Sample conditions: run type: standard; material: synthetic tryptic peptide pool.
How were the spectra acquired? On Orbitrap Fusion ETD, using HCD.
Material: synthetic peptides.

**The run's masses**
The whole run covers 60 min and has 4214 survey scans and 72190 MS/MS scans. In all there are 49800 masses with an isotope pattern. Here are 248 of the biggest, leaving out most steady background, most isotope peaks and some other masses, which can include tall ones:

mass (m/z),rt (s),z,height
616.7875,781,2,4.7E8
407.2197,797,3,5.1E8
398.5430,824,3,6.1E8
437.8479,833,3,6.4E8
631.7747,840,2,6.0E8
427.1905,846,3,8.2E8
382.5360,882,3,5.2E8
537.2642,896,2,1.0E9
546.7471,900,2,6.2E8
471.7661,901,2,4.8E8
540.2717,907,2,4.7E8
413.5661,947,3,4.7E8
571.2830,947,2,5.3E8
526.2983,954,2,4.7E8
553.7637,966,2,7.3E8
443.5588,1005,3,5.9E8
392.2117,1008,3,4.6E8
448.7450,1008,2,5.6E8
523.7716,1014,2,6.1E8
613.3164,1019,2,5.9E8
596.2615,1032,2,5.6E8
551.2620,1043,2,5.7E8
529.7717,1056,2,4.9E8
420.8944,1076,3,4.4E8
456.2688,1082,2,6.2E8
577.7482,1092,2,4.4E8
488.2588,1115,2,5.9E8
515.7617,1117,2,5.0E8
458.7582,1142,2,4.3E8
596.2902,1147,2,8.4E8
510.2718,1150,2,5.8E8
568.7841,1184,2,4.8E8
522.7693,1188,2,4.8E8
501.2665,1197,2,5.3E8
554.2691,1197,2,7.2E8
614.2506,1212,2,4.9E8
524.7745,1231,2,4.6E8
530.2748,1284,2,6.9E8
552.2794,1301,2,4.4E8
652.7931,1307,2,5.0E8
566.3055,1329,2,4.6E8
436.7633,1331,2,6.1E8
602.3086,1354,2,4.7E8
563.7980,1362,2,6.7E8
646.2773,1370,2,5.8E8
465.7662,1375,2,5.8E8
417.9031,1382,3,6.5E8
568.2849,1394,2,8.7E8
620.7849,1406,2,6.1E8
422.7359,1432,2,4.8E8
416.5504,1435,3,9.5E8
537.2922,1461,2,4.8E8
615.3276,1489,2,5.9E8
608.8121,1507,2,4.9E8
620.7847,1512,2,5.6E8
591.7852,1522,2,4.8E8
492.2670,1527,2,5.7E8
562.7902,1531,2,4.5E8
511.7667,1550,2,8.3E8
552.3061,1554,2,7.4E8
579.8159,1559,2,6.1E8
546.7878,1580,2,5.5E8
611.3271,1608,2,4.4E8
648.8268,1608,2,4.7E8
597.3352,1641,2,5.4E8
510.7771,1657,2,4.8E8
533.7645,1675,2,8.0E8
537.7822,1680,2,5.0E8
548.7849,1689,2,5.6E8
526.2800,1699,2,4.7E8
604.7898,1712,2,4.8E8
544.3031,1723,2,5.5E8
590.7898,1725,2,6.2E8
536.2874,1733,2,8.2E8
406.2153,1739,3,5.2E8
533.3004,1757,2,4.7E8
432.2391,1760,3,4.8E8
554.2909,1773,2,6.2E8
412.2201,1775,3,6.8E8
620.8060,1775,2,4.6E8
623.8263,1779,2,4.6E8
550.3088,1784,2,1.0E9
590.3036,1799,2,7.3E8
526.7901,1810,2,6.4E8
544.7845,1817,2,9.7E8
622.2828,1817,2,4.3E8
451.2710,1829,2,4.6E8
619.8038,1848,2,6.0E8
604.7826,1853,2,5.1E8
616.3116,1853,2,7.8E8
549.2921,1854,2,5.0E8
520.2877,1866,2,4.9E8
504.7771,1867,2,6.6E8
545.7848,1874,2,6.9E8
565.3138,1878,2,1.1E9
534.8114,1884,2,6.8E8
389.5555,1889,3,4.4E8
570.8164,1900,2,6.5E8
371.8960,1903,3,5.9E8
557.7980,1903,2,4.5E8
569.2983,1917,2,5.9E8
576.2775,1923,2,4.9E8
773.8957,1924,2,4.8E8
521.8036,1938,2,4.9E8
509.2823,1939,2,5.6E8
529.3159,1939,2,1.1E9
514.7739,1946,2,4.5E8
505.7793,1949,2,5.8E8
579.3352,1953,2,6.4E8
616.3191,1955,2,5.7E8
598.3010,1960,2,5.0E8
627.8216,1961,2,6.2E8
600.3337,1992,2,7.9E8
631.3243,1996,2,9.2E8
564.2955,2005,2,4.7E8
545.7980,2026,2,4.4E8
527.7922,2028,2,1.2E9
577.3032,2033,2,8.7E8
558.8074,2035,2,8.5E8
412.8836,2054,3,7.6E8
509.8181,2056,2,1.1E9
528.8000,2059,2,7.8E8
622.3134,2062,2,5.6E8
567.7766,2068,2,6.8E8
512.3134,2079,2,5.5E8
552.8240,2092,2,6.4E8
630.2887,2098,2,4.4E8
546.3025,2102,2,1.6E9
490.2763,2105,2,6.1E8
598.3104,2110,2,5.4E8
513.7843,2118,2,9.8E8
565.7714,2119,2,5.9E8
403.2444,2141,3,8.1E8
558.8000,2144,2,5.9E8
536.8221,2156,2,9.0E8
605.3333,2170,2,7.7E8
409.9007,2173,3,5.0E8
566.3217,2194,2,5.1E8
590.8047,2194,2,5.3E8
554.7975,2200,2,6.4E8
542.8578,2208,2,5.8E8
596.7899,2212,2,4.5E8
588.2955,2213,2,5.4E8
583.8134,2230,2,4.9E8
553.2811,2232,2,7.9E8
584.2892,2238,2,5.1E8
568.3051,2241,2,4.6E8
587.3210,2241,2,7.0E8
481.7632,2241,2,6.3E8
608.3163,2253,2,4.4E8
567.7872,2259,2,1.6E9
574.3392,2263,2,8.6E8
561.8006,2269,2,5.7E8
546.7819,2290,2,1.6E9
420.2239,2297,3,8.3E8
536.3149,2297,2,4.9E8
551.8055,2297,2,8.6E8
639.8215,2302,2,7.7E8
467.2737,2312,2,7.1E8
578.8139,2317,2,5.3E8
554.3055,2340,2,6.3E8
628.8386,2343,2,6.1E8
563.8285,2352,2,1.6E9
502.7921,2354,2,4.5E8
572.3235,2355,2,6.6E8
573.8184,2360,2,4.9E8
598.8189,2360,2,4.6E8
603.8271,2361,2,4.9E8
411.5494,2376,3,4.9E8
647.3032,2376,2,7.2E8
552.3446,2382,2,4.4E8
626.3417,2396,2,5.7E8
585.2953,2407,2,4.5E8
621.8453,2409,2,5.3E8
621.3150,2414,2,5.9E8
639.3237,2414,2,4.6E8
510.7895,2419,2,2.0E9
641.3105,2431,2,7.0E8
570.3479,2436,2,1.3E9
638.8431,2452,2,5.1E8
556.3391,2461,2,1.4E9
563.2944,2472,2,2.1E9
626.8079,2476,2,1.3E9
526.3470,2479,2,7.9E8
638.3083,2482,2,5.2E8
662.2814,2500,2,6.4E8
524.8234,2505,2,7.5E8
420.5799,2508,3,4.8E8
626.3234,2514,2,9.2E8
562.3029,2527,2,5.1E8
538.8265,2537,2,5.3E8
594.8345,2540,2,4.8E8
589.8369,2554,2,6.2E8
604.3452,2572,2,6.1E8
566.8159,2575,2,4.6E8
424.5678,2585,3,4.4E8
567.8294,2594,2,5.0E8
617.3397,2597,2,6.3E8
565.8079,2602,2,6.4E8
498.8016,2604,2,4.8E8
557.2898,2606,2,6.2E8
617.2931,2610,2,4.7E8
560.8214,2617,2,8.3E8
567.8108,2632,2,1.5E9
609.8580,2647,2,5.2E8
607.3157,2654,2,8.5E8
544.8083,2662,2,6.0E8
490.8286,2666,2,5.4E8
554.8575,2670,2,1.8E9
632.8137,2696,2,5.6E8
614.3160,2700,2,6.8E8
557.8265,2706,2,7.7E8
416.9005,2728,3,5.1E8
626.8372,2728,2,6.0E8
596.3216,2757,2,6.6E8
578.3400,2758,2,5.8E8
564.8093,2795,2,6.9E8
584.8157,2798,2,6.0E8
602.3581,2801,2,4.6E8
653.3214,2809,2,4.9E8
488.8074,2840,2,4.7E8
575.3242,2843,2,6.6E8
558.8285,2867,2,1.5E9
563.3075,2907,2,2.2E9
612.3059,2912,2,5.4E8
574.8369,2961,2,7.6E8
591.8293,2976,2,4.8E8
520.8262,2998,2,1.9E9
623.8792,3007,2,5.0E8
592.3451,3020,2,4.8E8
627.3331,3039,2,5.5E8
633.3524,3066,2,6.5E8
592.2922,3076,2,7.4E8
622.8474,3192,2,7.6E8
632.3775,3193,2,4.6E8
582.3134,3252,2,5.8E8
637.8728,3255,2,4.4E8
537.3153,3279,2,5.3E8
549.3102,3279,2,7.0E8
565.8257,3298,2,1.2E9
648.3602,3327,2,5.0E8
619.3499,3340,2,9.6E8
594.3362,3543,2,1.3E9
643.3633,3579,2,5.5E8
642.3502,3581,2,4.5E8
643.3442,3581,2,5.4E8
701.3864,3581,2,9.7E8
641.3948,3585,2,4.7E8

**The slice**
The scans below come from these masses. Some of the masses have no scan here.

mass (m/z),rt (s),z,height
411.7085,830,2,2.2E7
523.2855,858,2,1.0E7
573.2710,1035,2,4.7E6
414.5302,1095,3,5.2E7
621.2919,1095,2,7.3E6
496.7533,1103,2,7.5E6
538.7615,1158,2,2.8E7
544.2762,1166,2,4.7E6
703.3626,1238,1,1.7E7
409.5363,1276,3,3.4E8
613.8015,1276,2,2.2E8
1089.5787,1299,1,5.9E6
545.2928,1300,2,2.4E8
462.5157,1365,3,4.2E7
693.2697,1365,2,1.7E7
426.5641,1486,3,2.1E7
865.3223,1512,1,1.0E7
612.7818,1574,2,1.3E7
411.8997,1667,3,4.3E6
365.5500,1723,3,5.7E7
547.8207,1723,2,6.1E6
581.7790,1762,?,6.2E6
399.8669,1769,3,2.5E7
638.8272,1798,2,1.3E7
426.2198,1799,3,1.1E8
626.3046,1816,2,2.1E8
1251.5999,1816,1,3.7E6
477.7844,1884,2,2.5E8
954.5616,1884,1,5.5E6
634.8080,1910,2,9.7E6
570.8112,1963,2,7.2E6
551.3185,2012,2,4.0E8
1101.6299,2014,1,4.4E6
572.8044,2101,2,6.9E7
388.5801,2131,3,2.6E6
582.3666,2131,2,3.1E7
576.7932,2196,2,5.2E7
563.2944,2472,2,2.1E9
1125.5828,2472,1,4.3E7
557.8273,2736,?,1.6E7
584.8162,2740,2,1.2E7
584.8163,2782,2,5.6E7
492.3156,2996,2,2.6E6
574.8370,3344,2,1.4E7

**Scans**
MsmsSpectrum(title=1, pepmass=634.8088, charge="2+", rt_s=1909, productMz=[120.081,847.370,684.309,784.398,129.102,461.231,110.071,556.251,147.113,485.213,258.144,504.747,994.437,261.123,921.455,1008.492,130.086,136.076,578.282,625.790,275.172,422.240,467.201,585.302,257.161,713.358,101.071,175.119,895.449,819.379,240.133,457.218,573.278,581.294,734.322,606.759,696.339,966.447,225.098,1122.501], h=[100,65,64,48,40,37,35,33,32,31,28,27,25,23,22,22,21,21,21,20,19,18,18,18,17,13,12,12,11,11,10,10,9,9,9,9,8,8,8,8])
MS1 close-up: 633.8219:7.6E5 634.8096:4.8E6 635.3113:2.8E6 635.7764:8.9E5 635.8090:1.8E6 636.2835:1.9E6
Putative IDs:
1. (ac)-AFSHAQYFQK | high, 90%
Assigned peaks: imm(Q) 101.07, imm(H) 110.07, imm(F) 120.08, y1-18 129.10, y1-17 130.09, imm(Y) 136.08, y1 147.11, internal-SH 225.10, y2-18 257.16, y2-17 258.14, b2 261.12, y2 275.17, y3 422.24, a4 457.22, y7^2 461.23, b4-18 467.20, b4 485.21, y8^2 504.75, b5 556.25, y9^2 578.28, y4 585.30, b6 684.31, y5-17 696.34, y5 713.36, y6 784.40, a7 819.38, b7 847.37, y7 921.46, a8 966.45, b8 994.44, y8 1008.49, b9 1122.50

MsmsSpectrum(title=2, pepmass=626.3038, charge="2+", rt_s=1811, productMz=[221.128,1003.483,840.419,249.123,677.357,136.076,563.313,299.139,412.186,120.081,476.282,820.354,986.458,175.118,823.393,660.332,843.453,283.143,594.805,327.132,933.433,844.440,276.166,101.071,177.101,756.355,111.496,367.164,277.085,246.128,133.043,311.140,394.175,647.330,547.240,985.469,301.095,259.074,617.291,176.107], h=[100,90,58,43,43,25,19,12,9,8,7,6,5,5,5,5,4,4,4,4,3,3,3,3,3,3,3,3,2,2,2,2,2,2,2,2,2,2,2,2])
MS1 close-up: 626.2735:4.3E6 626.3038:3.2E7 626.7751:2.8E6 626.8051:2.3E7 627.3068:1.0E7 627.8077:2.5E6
Putative IDs:
1. TFYYNSSLTR | very high, 99%
Assigned peaks: imm(F) 120.08, imm(Y) 136.08, y1 175.12, a2 221.13, b2 249.12, y2 276.17, internal-FY-28 283.14, internal-YY-28 299.14, internal-FY 311.14, internal-YY 327.13, b3-18 394.18, b3 412.19, y4 476.28, y5 563.31, y6-17 660.33, y6 677.36, y7-17 823.39, y7 840.42, y8-18 985.47, y8-17 986.46, y8 1003.48

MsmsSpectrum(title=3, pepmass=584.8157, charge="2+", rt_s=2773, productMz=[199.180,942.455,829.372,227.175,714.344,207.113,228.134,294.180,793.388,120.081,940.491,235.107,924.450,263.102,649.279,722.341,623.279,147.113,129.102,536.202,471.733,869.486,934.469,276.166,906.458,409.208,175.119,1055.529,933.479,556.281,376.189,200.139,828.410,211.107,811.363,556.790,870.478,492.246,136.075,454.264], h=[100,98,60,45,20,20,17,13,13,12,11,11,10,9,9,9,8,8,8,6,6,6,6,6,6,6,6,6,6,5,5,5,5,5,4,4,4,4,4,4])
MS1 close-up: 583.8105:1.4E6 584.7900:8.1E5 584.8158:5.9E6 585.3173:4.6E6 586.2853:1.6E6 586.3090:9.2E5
Putative IDs:
1. LIIDGTFDFK | very high, 99%
Assigned peaks: imm(F) 120.08, y1-18 129.10, y1 147.11, a2 199.18, b2 227.18, internal-FD-28 235.11, internal-FD 263.10, y2-18 276.17, y2 294.18, y3 409.21, y8^2 471.73, y4 556.28, y6 714.34, y7-18 811.36, y7 829.37, y8-18 924.45, y8 942.46

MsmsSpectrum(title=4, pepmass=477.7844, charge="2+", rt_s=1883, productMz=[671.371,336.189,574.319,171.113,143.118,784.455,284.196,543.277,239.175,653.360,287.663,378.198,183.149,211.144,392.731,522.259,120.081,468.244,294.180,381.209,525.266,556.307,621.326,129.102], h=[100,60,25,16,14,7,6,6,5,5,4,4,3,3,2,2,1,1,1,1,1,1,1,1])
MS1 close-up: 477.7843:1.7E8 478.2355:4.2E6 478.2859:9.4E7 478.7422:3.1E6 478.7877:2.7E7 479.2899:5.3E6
Putative IDs:
1. GLLPPVSSGK | high, 90%
Assigned peaks: y1-18 129.10, a2 143.12, b2 171.11, internal-LP-28 183.15, internal-LP 211.14, b3 284.20, y6^2 287.66, internal-PPV 294.18, y7^2 336.19, y4 378.20, internal-PPVS 381.21, y8^2 392.73, internal-PPVSS 468.24, internal-PPVSSG 525.27, y6-18 556.31, y6 574.32, y7-18 653.36, y7 671.37, y8 784.46

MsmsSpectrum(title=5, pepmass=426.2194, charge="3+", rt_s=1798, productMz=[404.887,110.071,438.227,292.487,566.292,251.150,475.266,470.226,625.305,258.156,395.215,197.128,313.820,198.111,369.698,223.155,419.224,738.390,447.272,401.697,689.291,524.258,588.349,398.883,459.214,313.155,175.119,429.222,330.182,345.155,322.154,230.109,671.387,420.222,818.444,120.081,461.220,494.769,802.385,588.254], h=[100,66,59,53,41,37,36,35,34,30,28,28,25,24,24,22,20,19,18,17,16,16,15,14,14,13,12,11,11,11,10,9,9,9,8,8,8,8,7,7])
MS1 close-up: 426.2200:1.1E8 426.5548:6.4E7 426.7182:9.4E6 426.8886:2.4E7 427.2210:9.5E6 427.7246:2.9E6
Putative IDs:
1. (pyro)-QLIHLTEHM(ox)R | very high, 99%
Assigned peaks: imm(H) 110.07, y1 175.12, a2 197.13, y3-64^2 198.11, y3^2 230.11, y2-64 258.16, y5-64^2 313.16, y7^3 313.82, y2 322.15, y5^2 345.16, y6-64^2 369.70, y3-64 395.22, y6^2 401.70, prec-64^3 404.89, y7-64^2 438.23, a4 447.27, y3 459.21, y7-18^2 461.22, y7^2 470.23, b4 475.27, y4-64 524.26, y4 588.25, b5 588.35, y5-64 625.31, b6-18 671.39, y6-64 738.39, y6 802.39, b7 818.44

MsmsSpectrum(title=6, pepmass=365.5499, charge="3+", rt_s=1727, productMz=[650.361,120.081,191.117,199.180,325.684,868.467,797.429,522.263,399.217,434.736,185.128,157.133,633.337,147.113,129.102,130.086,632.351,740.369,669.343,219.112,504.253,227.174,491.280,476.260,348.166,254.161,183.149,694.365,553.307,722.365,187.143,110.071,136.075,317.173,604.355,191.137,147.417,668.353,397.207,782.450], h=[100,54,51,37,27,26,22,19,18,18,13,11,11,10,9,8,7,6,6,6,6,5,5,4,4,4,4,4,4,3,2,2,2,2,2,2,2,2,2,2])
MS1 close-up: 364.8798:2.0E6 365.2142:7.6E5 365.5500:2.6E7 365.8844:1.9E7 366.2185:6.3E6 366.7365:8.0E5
Putative IDs:
1. IIAFPRSYK | very high, 99%
Assigned peaks: imm(F) 120.08, y1-18 129.10, y1-17 130.09, imm(Y) 136.08, y1 147.11, internal-IA-28 157.13, internal-IA 185.13, internal-AF-28 191.12, a2 199.18, internal-AF 219.11, b2 227.17, internal-PR 254.16, y5-17^2 317.17, y5^2 325.68, y3 397.21, y6^2 399.22, y7^2 434.74, y8^2 491.28, internal-PRSY 504.25, y4 553.31, y5-18 632.35, y5-17 633.34, y5 650.36, y6 797.43, y7 868.47

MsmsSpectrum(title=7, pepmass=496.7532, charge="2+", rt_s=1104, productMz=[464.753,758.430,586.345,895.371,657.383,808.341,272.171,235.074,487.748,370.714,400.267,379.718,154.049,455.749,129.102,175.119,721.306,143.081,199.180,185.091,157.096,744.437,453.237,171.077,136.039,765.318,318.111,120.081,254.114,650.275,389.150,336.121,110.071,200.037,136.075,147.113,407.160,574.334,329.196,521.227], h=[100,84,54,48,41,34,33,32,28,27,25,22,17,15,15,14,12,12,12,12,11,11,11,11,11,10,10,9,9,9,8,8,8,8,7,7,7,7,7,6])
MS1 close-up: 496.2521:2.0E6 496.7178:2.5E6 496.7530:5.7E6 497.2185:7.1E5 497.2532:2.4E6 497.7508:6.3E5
Putative IDs:
1. SM(ox)TAWKPR | very high, 99%
Assigned peaks: b2-64 171.08, y1 175.12, b2 235.07, y2 272.17, b3-18 318.11, y5^2 329.20, b3 336.12, y6-18^2 370.71, y6^2 379.72, b4-18 389.15, y3 400.27, b4 407.16, y7^2 453.24, prec-64^2 464.75, prec-18^2 487.75, y4 586.35, y5 657.38, y6 758.43

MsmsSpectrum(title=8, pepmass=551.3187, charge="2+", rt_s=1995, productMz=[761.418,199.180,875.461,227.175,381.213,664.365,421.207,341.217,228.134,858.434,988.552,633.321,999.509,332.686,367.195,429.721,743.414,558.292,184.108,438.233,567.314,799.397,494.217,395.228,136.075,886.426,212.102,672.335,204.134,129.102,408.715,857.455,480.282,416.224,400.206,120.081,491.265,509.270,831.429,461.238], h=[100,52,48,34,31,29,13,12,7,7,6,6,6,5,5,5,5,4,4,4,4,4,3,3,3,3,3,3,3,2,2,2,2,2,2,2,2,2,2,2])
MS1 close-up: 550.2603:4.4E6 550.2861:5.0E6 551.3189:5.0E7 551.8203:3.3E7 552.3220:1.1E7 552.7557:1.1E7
Putative IDs:
1. ILNPPSLYGK | very high, 99%
Assigned peaks: y1-18 129.10, imm(Y) 136.08, internal-NP-28 184.11, a2 199.18, y2 204.13, internal-NP 212.10, b2 227.18, internal-LN 228.13, y6^2 332.69, b3 341.22, y3 367.20, y7^2 381.21, internal-PPSL 395.23, internal-SLYG 421.21, y8-17^2 429.72, y8^2 438.23, internal-PSLY 461.24, y4 480.28, internal-PPSLY 558.29, y5 567.31, y6 664.37, y7-18 743.41, y7 761.42, y8-18 857.46, y8-17 858.43, y8 875.46, y9 988.55

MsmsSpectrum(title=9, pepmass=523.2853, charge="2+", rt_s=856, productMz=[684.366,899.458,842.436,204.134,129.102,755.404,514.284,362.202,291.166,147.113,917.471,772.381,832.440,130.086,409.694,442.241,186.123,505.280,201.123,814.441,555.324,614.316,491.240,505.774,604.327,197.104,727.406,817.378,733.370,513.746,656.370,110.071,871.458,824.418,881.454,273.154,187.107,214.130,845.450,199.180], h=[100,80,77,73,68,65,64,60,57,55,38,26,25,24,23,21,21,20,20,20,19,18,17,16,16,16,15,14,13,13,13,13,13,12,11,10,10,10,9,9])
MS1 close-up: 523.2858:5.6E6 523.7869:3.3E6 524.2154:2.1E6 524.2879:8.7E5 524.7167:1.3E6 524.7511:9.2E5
Putative IDs:
1. GRVEIEASGK | very high, 99%
Assigned peaks: y1-18 129.10, y1-17 130.09, y1 147.11, y2-18 186.12, y2-17 187.11, b2-17 197.10, y2 204.13, b2 214.13, y3-18 273.15, y3 291.17, y4 362.20, b4 442.24, y5 491.24, prec-18^2 514.28, b5 555.32, y6 604.33, a6 656.37, b6 684.37, a7 727.41, y7 733.37, b7 755.40, a8 814.44, b8-18 824.42, y8 832.44, b8 842.44, a9 871.46, b9-18 881.45, b9 899.46

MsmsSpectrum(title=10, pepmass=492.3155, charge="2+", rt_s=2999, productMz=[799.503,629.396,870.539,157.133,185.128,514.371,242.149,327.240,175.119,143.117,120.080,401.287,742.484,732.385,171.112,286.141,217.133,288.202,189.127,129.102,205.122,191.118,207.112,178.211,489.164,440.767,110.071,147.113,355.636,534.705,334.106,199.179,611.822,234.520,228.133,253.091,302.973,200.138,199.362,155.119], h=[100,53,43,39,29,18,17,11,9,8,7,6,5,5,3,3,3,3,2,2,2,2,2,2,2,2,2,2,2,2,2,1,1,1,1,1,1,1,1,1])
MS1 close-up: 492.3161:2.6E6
Putative IDs:
1. LAGIDLILR | very high, 99%
Assigned peaks: internal-GI-28 143.12, a2 157.13, internal-GI 171.11, y1 175.12, b2 185.13, b3 242.15, internal-GID 286.14, y2 288.20, y3 401.29, y4 514.37, y5 629.40, y6 742.48, y7 799.50, y8 870.54

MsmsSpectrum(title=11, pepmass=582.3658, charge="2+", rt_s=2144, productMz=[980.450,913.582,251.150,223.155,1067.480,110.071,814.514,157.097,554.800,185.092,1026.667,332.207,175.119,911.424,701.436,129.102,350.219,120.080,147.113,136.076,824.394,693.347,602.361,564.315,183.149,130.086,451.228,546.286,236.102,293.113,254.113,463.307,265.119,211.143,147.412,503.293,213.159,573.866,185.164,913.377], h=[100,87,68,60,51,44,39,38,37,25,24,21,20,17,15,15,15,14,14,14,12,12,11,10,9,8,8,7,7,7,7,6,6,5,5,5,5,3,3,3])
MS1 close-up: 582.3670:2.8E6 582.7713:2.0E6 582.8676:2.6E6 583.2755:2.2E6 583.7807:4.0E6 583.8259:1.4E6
Putative IDs:
1. HLVLVVNTLR | very high, 99%
Assigned peaks: imm(H) 110.07, y1 175.12, internal-LV-28 185.16, internal-LV 213.16, a2 223.16, b2 251.15, b3-18 332.21, b3 350.22, b4 463.31, y4 503.29, y5 602.36, y6 701.44, y7 814.51, y8 913.58, y9 1026.67

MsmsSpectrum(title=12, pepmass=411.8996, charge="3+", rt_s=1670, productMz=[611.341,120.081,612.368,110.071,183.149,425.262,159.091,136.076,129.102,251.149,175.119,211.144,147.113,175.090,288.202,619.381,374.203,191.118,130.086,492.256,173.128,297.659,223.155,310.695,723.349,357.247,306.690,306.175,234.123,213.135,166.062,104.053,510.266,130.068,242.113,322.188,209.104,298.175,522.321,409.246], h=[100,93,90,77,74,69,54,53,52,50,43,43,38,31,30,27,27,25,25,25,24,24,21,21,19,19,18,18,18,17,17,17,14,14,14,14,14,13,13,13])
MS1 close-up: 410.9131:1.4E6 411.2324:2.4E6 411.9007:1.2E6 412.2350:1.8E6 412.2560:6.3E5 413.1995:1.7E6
Putative IDs:
1. LHASTIWHLR | very high, 99%
Assigned peaks: imm(H) 110.07, imm(W) 159.09, y1 175.12, internal-HA 209.10, y3^2 213.14, a2 223.16, b2 251.15, y2 288.20, y4-17^2 297.66, y4^2 306.18, b3 322.19, y9^3 374.20, y3 425.26, b5 510.27, y4 611.34

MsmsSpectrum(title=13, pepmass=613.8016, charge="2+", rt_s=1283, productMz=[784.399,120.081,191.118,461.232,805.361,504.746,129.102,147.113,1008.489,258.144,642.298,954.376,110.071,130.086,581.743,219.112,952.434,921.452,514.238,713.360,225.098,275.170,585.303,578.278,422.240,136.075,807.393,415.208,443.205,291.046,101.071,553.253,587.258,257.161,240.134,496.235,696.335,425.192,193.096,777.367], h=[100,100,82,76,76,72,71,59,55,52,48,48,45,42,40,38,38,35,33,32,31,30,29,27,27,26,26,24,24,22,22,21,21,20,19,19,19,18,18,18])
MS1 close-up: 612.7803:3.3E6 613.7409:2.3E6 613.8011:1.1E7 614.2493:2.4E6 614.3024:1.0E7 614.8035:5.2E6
Relative to scan 1, this peptide measures about 42.01 Da lighter. Shared peaks include that scan's y4, y5, y6, y7, y7^2, y8, y8^2 and y9^2. Moved by the same mass: scan 1's b2 to 219.11, b4 to 443.21, b5 to 514.24, b6 to 642.30, b7 to 805.36.
Putative IDs:
1. AFSHAQYFQK | very high, 99%
Assigned peaks: imm(Q) 101.07, imm(H) 110.07, imm(F) 120.08, y1-18 129.10, y1-17 130.09, imm(Y) 136.08, y1 147.11, a2 191.12, b2 219.11, internal-SH 225.10, y2-18 257.16, y2-17 258.14, y2 275.17, a4 415.21, y3 422.24, b4-18 425.19, b4 443.21, y7^2 461.23, b5-18 496.24, y8^2 504.75, b5 514.24, y9^2 578.28, y4 585.30, b6 642.30, y5-17 696.34, y5 713.36, a7 777.37, y6 784.40, b7 805.36, y7 921.45, b8 952.43, y8 1008.49

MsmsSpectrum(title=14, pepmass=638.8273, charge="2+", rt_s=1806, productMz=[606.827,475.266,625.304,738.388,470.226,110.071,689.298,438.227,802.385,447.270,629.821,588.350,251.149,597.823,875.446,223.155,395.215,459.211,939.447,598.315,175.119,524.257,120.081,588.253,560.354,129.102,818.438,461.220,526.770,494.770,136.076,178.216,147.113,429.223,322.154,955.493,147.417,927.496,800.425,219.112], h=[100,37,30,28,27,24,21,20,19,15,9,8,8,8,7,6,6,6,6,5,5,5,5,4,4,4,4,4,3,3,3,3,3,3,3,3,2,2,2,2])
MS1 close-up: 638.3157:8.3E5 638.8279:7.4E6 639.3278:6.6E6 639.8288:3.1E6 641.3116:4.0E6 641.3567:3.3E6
Same neutral mass as scan 5, at another charge and at about the same time. Recurring here: that scan's b5, b7, y1, y2, y3, y4, y6 and y7^2.
Putative IDs:
1. (pyro)-QLIHLTEHM(ox)R | very high, 99%
Assigned peaks: imm(H) 110.07, y1 175.12, internal-IH-28 223.16, internal-IH 251.15, y2 322.15, y3-64 395.22, y7-64^2 438.23, a4 447.27, y3 459.21, y7-18^2 461.22, y7^2 470.23, b4 475.27, y8-64^2 494.77, y4-64 524.26, y8^2 526.77, a5 560.35, y4 588.25, b5 588.35, prec-64^2 606.83, y5-64 625.30, prec-18^2 629.82, y5 689.30, y6-64 738.39, b7-18 800.43, y6 802.39, b7 818.44, y7-64 875.45, a8 927.50, y7 939.45, b8 955.49

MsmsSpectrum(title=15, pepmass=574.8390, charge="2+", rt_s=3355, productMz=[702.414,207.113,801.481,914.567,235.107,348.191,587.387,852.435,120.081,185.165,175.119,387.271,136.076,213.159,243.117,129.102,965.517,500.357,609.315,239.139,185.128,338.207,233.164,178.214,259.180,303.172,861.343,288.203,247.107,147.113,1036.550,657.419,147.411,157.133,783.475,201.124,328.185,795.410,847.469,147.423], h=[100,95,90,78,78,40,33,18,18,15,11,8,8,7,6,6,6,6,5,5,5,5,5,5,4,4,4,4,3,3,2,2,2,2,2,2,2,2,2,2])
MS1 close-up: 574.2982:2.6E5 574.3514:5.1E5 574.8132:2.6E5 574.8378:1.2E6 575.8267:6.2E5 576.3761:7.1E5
Putative IDs:
1. SFLVDSLVLR | very high, 99%
Assigned peaks: imm(F) 120.08, y1 175.12, internal-LV-28 185.17, internal-SL 201.12, a2 207.11, internal-LV 213.16, b2 235.11, y2 288.20, internal-LVD 328.19, b3 348.19, y3 387.27, y4 500.36, y5 587.39, y6 702.41, y7-18 783.48, y7 801.48, y8 914.57

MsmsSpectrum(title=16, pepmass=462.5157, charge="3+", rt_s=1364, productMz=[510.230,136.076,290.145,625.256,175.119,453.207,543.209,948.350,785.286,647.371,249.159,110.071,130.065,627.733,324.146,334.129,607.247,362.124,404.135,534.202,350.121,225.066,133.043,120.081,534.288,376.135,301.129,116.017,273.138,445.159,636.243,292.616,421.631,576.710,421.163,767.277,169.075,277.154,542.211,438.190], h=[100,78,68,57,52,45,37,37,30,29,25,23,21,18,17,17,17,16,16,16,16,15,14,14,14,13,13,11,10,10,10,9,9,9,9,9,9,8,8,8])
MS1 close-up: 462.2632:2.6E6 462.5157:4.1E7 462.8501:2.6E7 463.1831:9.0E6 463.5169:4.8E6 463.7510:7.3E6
Putative IDs:
1. NWHYC(cam)DGYDR | very high, 99%
Assigned peaks: imm(H) 110.07, imm(C(cam)) 133.04, imm(Y) 136.08, y1 175.12, y2 290.15, b4-17^2 292.62, b2 301.13, internal-WH 324.15, b3-17 421.16, b3 438.19, y3 453.21, y4 510.23, y8-18^2 534.20, y8^2 543.21, y5-18 607.25, y5 625.26, y9-17^2 627.73, y9^2 636.24, y6-18 767.28, y6 785.29, y7 948.35

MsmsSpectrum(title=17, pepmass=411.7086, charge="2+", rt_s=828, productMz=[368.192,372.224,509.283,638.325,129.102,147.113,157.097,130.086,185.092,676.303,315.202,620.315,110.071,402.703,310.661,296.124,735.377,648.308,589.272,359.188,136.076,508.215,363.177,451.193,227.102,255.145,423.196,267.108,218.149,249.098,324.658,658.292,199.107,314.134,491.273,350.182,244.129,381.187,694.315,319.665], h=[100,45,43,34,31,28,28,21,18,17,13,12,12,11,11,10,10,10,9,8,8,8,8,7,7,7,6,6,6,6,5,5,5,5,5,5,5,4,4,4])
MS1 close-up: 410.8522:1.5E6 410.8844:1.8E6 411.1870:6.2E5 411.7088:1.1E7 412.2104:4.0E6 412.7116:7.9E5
Putative IDs:
1. SPEHGPAK | very high, 99%
Assigned peaks: imm(H) 110.07, y1-18 129.10, y1-17 130.09, y1 147.11, a2 157.10, b2 185.09, internal-PE-28 199.11, y2 218.15, internal-PE 227.10, internal-EH-18 249.10, y5^2 255.15, internal-EH 267.11, b3-18 296.12, y6-18^2 310.66, b3 314.13, y3 315.20, y6^2 319.67, y7-18^2 359.19, internal-HGPA 363.18, y7^2 368.19, y4 372.22, prec-18^2 402.70, a4 423.20, b4 451.19, b5 508.22, y5 509.28, internal-PEHGPA 589.27, y6-18 620.32, y6 638.33, a7 648.31, b7-18 658.29, b7 676.30, y7 735.38

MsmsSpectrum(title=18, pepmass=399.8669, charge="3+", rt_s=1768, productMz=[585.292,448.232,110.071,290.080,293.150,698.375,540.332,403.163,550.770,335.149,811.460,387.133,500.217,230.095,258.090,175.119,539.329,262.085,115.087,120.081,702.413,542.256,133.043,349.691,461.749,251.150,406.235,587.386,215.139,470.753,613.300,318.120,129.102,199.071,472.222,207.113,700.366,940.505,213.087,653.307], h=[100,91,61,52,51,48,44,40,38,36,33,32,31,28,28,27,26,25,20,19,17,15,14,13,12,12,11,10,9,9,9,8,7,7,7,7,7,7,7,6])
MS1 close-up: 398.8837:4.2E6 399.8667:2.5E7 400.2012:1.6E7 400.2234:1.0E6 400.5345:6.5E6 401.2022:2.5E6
Putative IDs:
1. PC(cam)ELLHLC(cam)R | very high, 99%
Assigned peaks: imm(H) 110.07, imm(C(cam)) 133.04, y1 175.12, a2 230.10, internal-LH 251.15, b2 258.09, internal-C(cam)E-28 262.09, internal-C(cam)E 290.08, y4^2 293.15, y2-17 318.12, y2 335.15, y5^2 349.69, b3 387.13, internal-C(cam)EL 403.16, y6^2 406.24, y3 448.23, y7-18^2 461.75, y7^2 470.75, a4 472.22, b4 500.22, y8-17^2 542.26, y8^2 550.77, y4 585.29, b5 613.30, y5 698.38, y6 811.46, y7 940.51

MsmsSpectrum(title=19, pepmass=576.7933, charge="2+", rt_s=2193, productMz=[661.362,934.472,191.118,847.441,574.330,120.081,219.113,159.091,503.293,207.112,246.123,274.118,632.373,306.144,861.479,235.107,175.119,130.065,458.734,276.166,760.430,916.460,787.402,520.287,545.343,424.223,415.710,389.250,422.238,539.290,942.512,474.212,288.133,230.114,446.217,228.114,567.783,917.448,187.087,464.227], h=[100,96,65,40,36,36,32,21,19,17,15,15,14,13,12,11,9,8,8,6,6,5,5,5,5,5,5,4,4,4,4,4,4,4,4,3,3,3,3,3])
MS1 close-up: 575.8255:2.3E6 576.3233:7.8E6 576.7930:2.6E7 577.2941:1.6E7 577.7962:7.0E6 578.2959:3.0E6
Putative IDs:
1. AFSWSANLTR | very high, 99%
Assigned peaks: imm(F) 120.08, imm(W) 159.09, y1 175.12, a2 191.12, internal-FS-28 207.11, b2 219.11, internal-FS 235.11, internal-SW-28 246.12, internal-SW 274.12, y2 276.17, b3-18 288.13, b3 306.14, y3 389.25, y7-17^2 415.71, y7^2 424.22, y8-18^2 458.73, b4-18 474.21, y4 503.29, prec-18^2 567.78, y5 574.33, y6 661.36, y7 847.44, y8-18 916.46, y8-17 917.45, y8 934.47

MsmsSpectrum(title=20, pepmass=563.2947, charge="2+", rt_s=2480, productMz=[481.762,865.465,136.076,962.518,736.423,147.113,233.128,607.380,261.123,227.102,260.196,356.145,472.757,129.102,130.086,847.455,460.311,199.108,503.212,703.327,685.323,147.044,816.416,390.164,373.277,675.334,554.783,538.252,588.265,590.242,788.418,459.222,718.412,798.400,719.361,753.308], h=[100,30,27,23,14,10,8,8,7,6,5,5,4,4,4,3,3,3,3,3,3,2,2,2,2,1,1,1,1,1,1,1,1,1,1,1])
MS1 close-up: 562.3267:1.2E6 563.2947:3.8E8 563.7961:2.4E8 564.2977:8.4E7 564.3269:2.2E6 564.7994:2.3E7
Putative IDs:
1. YPEEFSLLK | very high, 99%
Assigned peaks: y1-18 129.10, y1-17 130.09, imm(Y) 136.08, y1 147.11, internal-PE-28 199.11, internal-PE 227.10, a2 233.13, y2 260.20, b2 261.12, internal-PEE 356.15, y3 373.28, b3 390.16, y4 460.31, y8-18^2 472.76, y8^2 481.76, internal-PEEF 503.21, prec-17^2 554.78, internal-PEEFS 590.24, y5 607.38, internal-PEEFSL 703.33, y6-18 718.41, y6 736.42, b6 753.31, y7-18 847.46, y7 865.47, y8 962.52

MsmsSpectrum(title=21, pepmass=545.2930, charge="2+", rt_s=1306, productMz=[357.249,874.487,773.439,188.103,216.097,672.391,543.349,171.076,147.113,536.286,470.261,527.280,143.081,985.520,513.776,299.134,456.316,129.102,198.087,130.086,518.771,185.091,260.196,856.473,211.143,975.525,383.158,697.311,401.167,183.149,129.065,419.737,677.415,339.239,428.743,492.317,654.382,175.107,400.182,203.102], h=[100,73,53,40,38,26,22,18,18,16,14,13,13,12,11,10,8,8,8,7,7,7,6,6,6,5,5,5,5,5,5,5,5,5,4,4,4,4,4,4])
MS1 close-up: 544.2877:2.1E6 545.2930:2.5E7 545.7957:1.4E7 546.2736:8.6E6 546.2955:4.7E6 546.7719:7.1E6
Putative IDs:
1. NTTTESVPLK | very high, 99%
Assigned peaks: y1-18 129.10, y1-17 130.09, y1 147.11, internal-TT-28 175.11, internal-PL-28 183.15, internal-TT-18 185.09, a2 188.10, b2-18 198.09, internal-TT 203.10, internal-PL 211.14, b2 216.10, y2 260.20, b3-18 299.13, y3-18 339.24, y3 357.25, b4-18 400.18, b4-17 401.17, y8-18^2 428.74, y4 456.32, prec-18^2 536.29, y5 543.35, y6-18 654.38, y6 672.39, y7 773.44, y8-18 856.47, y8 874.49, y9 975.53

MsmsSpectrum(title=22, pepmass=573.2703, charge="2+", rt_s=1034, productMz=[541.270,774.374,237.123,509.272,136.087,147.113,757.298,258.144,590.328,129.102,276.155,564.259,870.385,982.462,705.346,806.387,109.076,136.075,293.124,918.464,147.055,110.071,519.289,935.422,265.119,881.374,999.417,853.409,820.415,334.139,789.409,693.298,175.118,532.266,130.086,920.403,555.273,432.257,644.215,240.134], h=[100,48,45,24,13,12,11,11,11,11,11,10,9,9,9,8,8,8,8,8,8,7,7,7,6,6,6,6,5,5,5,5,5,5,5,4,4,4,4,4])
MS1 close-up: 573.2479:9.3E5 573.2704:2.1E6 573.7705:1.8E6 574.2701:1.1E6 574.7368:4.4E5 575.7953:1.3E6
Putative IDs: no confident match

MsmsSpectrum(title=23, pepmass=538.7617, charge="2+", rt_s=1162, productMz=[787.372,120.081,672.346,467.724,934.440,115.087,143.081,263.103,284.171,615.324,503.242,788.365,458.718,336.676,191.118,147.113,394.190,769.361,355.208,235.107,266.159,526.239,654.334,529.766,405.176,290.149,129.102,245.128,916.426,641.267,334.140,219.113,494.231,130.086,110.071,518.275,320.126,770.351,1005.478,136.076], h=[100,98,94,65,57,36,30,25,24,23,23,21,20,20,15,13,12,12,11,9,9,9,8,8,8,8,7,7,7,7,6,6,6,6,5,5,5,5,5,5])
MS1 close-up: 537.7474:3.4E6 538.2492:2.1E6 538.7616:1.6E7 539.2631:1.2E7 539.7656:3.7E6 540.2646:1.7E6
Putative IDs:
1. AAFN(deam)GPYAHK | very high, 99%
Assigned peaks: imm(H) 110.07, a2 115.09, imm(F) 120.08, y1-18 129.10, y1-17 130.09, imm(Y) 136.08, b2 143.08, y1 147.11, internal-AF-28 191.12, internal-AF 219.11, internal-YA 235.11, internal-FN(deam) 263.10, y2-18 266.16, y2 284.17, b3 290.15, internal-FN(deam)G 320.13, internal-AFN(deam) 334.14, y6^2 336.68, y3 355.21, y7^2 394.19, b4 405.18, y8^2 467.72, y9^2 503.24, y4 518.28, y5 615.32, y6 672.35, y7-17 770.35, y7 787.37, y7 M+1 788.37, y8 934.44, y9 1005.48

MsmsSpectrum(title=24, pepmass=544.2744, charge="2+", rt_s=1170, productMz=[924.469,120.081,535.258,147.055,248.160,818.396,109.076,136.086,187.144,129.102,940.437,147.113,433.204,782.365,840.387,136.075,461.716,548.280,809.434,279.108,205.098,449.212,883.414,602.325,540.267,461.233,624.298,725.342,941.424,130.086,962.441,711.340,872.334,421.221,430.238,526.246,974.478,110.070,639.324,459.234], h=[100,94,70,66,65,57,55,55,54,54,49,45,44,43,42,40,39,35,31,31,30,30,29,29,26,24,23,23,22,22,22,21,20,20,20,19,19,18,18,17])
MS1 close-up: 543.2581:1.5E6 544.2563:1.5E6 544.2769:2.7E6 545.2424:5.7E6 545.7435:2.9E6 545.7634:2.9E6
Putative IDs:
1. (+26)-HDGIVYETK | moderate, 70%
Assigned peaks: imm(H) 110.07, y1-18 129.10, y1-17 130.09, imm(Y) 136.08, a1 136.09, y1 147.11, y2 248.16, b2 279.11, a4 421.22, b4 449.21, prec-18^2 535.26, y4 540.27, b5 548.28, y5 639.32, b6 711.34, y7 809.43, b7 840.39, y8 924.47, b8 941.42

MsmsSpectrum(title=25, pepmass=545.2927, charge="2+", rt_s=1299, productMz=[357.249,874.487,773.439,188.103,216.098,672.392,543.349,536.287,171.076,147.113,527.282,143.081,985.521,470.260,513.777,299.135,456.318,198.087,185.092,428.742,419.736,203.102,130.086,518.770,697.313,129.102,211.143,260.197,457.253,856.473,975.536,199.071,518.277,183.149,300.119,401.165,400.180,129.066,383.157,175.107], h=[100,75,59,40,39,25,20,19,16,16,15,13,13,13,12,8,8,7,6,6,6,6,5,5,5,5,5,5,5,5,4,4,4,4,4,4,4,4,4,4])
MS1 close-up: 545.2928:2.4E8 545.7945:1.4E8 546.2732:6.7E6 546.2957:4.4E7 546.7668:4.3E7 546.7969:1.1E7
The same precursor as scan 21 and at about the same time. Shared peaks include that scan's y2, y3, y4, y5, y6, y7, y8 and y9.
Putative IDs:
1. NTTTESVPLK | very high, 99%
Assigned peaks: y1-18 129.10, y1-17 130.09, y1 147.11, internal-TT-28 175.11, internal-PL-28 183.15, internal-TT-18 185.09, a2 188.10, b2-18 198.09, b2-17 199.07, internal-TT 203.10, internal-PL 211.14, b2 216.10, y2 260.20, b3-18 299.14, b3-17 300.12, y3 357.25, b4-18 400.18, b4-17 401.17, y8-18^2 428.74, y4 456.32, prec-18^2 536.29, y5 543.35, y6 672.39, y7 773.44, y8-18 856.47, y8 874.49, y9 975.54

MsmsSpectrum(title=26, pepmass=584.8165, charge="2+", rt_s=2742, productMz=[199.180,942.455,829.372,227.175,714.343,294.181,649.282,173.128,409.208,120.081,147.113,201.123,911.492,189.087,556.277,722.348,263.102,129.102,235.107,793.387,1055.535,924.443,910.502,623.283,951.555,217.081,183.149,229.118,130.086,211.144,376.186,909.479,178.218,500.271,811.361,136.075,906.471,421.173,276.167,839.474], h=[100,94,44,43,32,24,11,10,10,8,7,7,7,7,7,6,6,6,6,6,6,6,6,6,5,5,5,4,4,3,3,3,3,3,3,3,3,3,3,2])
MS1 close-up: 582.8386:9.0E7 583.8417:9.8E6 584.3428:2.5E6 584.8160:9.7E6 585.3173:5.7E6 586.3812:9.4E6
Same precursor as scan 3. The peaks in common include that scan's b2, y1, y2, y3, y4, y6, y7 and y8.
Putative IDs:
1. LIIDGTFDFK | very high, 99%
Assigned peaks: imm(F) 120.08, y1-18 129.10, y1-17 130.09, y1 147.11, a2 199.18, internal-ID-28 201.12, b2 227.18, internal-ID 229.12, y2 294.18, y3 409.21, internal-DGTF 421.17, y4 556.28, y6 714.34, y7-18 811.36, y7 829.37, y8-18 924.44, y8 942.46, y9 1055.54
Another precursor seems to contribute: DFLAVMTDTR/2 at m/z 584.79, with b2 263.10, y2 276.17, b3 376.19, y5 623.28, y6 722.35, y7 793.39, y8 906.47

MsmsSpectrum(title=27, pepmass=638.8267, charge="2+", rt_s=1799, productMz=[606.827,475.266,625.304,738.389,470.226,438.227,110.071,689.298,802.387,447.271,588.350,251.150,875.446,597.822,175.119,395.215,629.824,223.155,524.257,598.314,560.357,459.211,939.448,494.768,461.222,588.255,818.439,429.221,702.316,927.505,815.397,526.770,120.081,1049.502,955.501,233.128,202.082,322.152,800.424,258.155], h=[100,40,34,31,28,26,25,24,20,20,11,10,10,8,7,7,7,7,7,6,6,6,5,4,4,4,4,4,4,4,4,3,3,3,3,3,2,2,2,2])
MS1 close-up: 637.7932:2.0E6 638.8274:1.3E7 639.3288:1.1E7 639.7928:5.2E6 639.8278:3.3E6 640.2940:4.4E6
The same precursor as scan 14 and at about the same time. The peaks in common include that scan's y2, y3, y4, y5, y6, y7, y7^2 and y8^2.
Putative IDs:
1. (pyro)-QLIHLTEHM(ox)R | very high, 99%
Assigned peaks: imm(H) 110.07, y1 175.12, y2-64 258.16, y2 322.15, y3-64 395.22, y7-64^2 438.23, a4 447.27, y3 459.21, y7-18^2 461.22, y7^2 470.23, b4 475.27, y8-64^2 494.77, y4-64 524.26, y8^2 526.77, a5 560.36, y4 588.26, b5 588.35, prec-64^2 606.83, y5-64 625.30, prec-18^2 629.82, y5 689.30, y6-64 738.39, b7-18 800.42, y6 802.39, b7 818.44, y7-64 875.45, a8 927.51, y7 939.45, b8 955.50

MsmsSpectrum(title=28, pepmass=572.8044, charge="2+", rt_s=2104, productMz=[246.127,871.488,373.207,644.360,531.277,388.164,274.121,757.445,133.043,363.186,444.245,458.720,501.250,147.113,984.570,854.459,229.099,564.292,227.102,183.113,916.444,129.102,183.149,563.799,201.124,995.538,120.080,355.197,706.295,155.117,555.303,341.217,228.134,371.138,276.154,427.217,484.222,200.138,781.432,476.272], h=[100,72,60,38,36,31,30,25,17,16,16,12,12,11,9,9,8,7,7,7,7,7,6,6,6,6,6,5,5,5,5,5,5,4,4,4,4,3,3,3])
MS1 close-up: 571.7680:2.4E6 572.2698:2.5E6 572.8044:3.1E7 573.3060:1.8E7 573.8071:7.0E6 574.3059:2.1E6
Putative IDs:
1. C(cam)LNLLSAPEK | very high, 99%
Assigned peaks: y1-18 129.10, a1 133.04, y1 147.11, internal-LS-18 183.11, internal-LN-28 200.14, internal-LS 201.12, internal-PE 227.10, internal-LN 228.13, a2 246.13, b2 274.12, y2 276.15, internal-LNL 341.22, y3-18 355.20, b3-17 371.14, y3 373.21, b3 388.16, y4-17 427.22, y4 444.25, b4-17 484.22, b4 501.25, y5 531.28, prec-18^2 563.80, prec-17^2 564.29, y6 644.36, y7 757.45, y8-17 854.46, y8 871.49, y9 984.57

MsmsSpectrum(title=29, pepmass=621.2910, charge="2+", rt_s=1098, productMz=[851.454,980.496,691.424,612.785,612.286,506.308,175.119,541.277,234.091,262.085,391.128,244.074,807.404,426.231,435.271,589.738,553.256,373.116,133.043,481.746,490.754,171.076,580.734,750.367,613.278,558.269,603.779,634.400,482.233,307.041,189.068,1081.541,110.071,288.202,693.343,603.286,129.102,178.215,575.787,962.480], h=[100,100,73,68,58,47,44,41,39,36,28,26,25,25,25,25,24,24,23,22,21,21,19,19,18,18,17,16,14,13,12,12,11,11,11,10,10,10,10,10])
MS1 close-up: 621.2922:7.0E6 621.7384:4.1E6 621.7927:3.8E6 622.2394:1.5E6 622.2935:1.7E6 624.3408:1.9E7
Putative IDs:
1. C(cam)TEC(cam)GKAFIR | very high, 99%
Assigned peaks: a1 133.04, y1 175.12, a2 234.09, b2-18 244.07, b2 262.09, y2 288.20, b3-18 373.12, b3 391.13, y7^2 426.23, y3 435.27, y8-18^2 481.75, y8^2 490.75, y4 506.31, y9^2 541.28, prec-18^2 612.29, prec-18^2 M+1 612.79, prec-18^2 M+2 613.28, y5 634.40, y6 691.42, y7 851.45, y8-18 962.48, y8 980.50, y9 1081.54

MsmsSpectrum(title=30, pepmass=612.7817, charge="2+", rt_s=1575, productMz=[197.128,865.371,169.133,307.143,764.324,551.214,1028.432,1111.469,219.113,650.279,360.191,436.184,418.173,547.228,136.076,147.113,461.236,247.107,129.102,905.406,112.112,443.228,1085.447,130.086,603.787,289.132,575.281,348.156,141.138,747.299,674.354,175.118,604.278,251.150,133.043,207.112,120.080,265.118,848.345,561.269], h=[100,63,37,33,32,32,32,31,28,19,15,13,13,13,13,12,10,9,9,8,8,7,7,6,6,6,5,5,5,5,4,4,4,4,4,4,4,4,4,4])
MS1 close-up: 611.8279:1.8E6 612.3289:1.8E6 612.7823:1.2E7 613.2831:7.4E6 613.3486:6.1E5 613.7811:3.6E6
Putative IDs:
1. (+26)-IGYTNVDEC(cam)K | high, 90%
Assigned peaks: a1 112.11, y1-18 129.10, y1-17 130.09, imm(C(cam)) 133.04, imm(Y) 136.08, y1 147.11, a2 169.13, b2 197.13, internal-YT-18 247.11, internal-YT 265.12, y2-18 289.13, y2 307.14, b3 360.19, y3-18 418.17, y3 436.18, b4-18 443.23, b4 461.24, y4 551.21, b5 575.28, y5 650.28, b6 674.35, y6-17 747.30, y6 764.32, y7-17 848.35, y7 865.37, y8 1028.43, y9 1085.45

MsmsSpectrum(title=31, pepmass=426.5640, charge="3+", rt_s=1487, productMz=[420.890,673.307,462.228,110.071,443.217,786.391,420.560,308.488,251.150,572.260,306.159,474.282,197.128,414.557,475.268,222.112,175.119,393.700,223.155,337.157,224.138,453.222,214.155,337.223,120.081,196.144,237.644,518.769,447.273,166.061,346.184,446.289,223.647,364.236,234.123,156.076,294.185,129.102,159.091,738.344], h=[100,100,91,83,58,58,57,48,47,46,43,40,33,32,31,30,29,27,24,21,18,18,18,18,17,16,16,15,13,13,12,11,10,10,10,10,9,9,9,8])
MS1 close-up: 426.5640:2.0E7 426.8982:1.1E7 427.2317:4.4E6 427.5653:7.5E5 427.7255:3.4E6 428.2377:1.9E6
Putative IDs:
1. QLIHLTEHMR | very high, 99%
Assigned peaks: imm(H) 110.07, y1 175.12, a2 214.16, y3^2 222.11, internal-IH-28 223.16, b2-18 224.14, b4-18^2 237.64, internal-IH 251.15, b5-18^2 294.19, y2 306.16, y7^3 308.49, y5^2 337.16, b3-18 337.22, y8^3 346.18, internal-LIH 364.24, y6^2 393.70, prec-18^3 420.56, prec-17^3 420.89, y3 443.22, y7-18^2 453.22, y7^2 462.23, b4-18 474.28, b4-17 475.27, y8^2 518.77, y4 572.26, y5 673.31, y6 786.39

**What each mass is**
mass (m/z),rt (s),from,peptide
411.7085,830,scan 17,SPEHGPAK
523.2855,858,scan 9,GRVEIEASGK
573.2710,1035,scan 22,not assigned
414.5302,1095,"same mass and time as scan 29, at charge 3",C(cam)TEC(cam)GKAFIR
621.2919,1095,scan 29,C(cam)TEC(cam)GKAFIR
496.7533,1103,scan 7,SM(ox)TAWKPR
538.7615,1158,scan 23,AAFN(deam)GPYAHK
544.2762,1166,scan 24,(+26)-HDGIVYETK (uncertain)
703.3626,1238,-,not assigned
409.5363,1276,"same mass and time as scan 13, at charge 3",AFSHAQYFQK
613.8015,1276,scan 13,AFSHAQYFQK
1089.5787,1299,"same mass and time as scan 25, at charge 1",NTTTESVPLK
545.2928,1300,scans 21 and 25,NTTTESVPLK
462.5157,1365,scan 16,NWHYC(cam)DGYDR
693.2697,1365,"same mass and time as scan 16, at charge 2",NWHYC(cam)DGYDR
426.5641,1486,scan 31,QLIHLTEHMR
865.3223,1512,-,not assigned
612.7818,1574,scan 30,(+26)-IGYTNVDEC(cam)K
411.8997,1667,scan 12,LHASTIWHLR
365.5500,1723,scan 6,IIAFPRSYK
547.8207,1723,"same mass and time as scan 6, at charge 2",IIAFPRSYK
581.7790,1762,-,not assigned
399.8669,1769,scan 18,PC(cam)ELLHLC(cam)R
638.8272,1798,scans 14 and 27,(pyro)-QLIHLTEHM(ox)R
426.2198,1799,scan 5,(pyro)-QLIHLTEHM(ox)R
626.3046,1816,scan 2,TFYYNSSLTR
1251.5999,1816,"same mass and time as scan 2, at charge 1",TFYYNSSLTR
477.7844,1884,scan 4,GLLPPVSSGK
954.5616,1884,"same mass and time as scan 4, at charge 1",GLLPPVSSGK
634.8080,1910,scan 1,(ac)-AFSHAQYFQK
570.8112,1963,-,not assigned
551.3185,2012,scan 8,ILNPPSLYGK
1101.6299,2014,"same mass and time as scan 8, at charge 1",ILNPPSLYGK
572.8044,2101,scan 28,C(cam)LNLLSAPEK
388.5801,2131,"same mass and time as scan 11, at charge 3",HLVLVVNTLR
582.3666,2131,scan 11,HLVLVVNTLR
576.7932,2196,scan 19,AFSWSANLTR
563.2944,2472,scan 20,YPEEFSLLK
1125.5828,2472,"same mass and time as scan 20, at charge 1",YPEEFSLLK
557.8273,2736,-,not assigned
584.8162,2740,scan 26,LIIDGTFDFK
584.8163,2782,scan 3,LIIDGTFDFK
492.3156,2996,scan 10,LAGIDLILR
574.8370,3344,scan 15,SFLVDSLVLR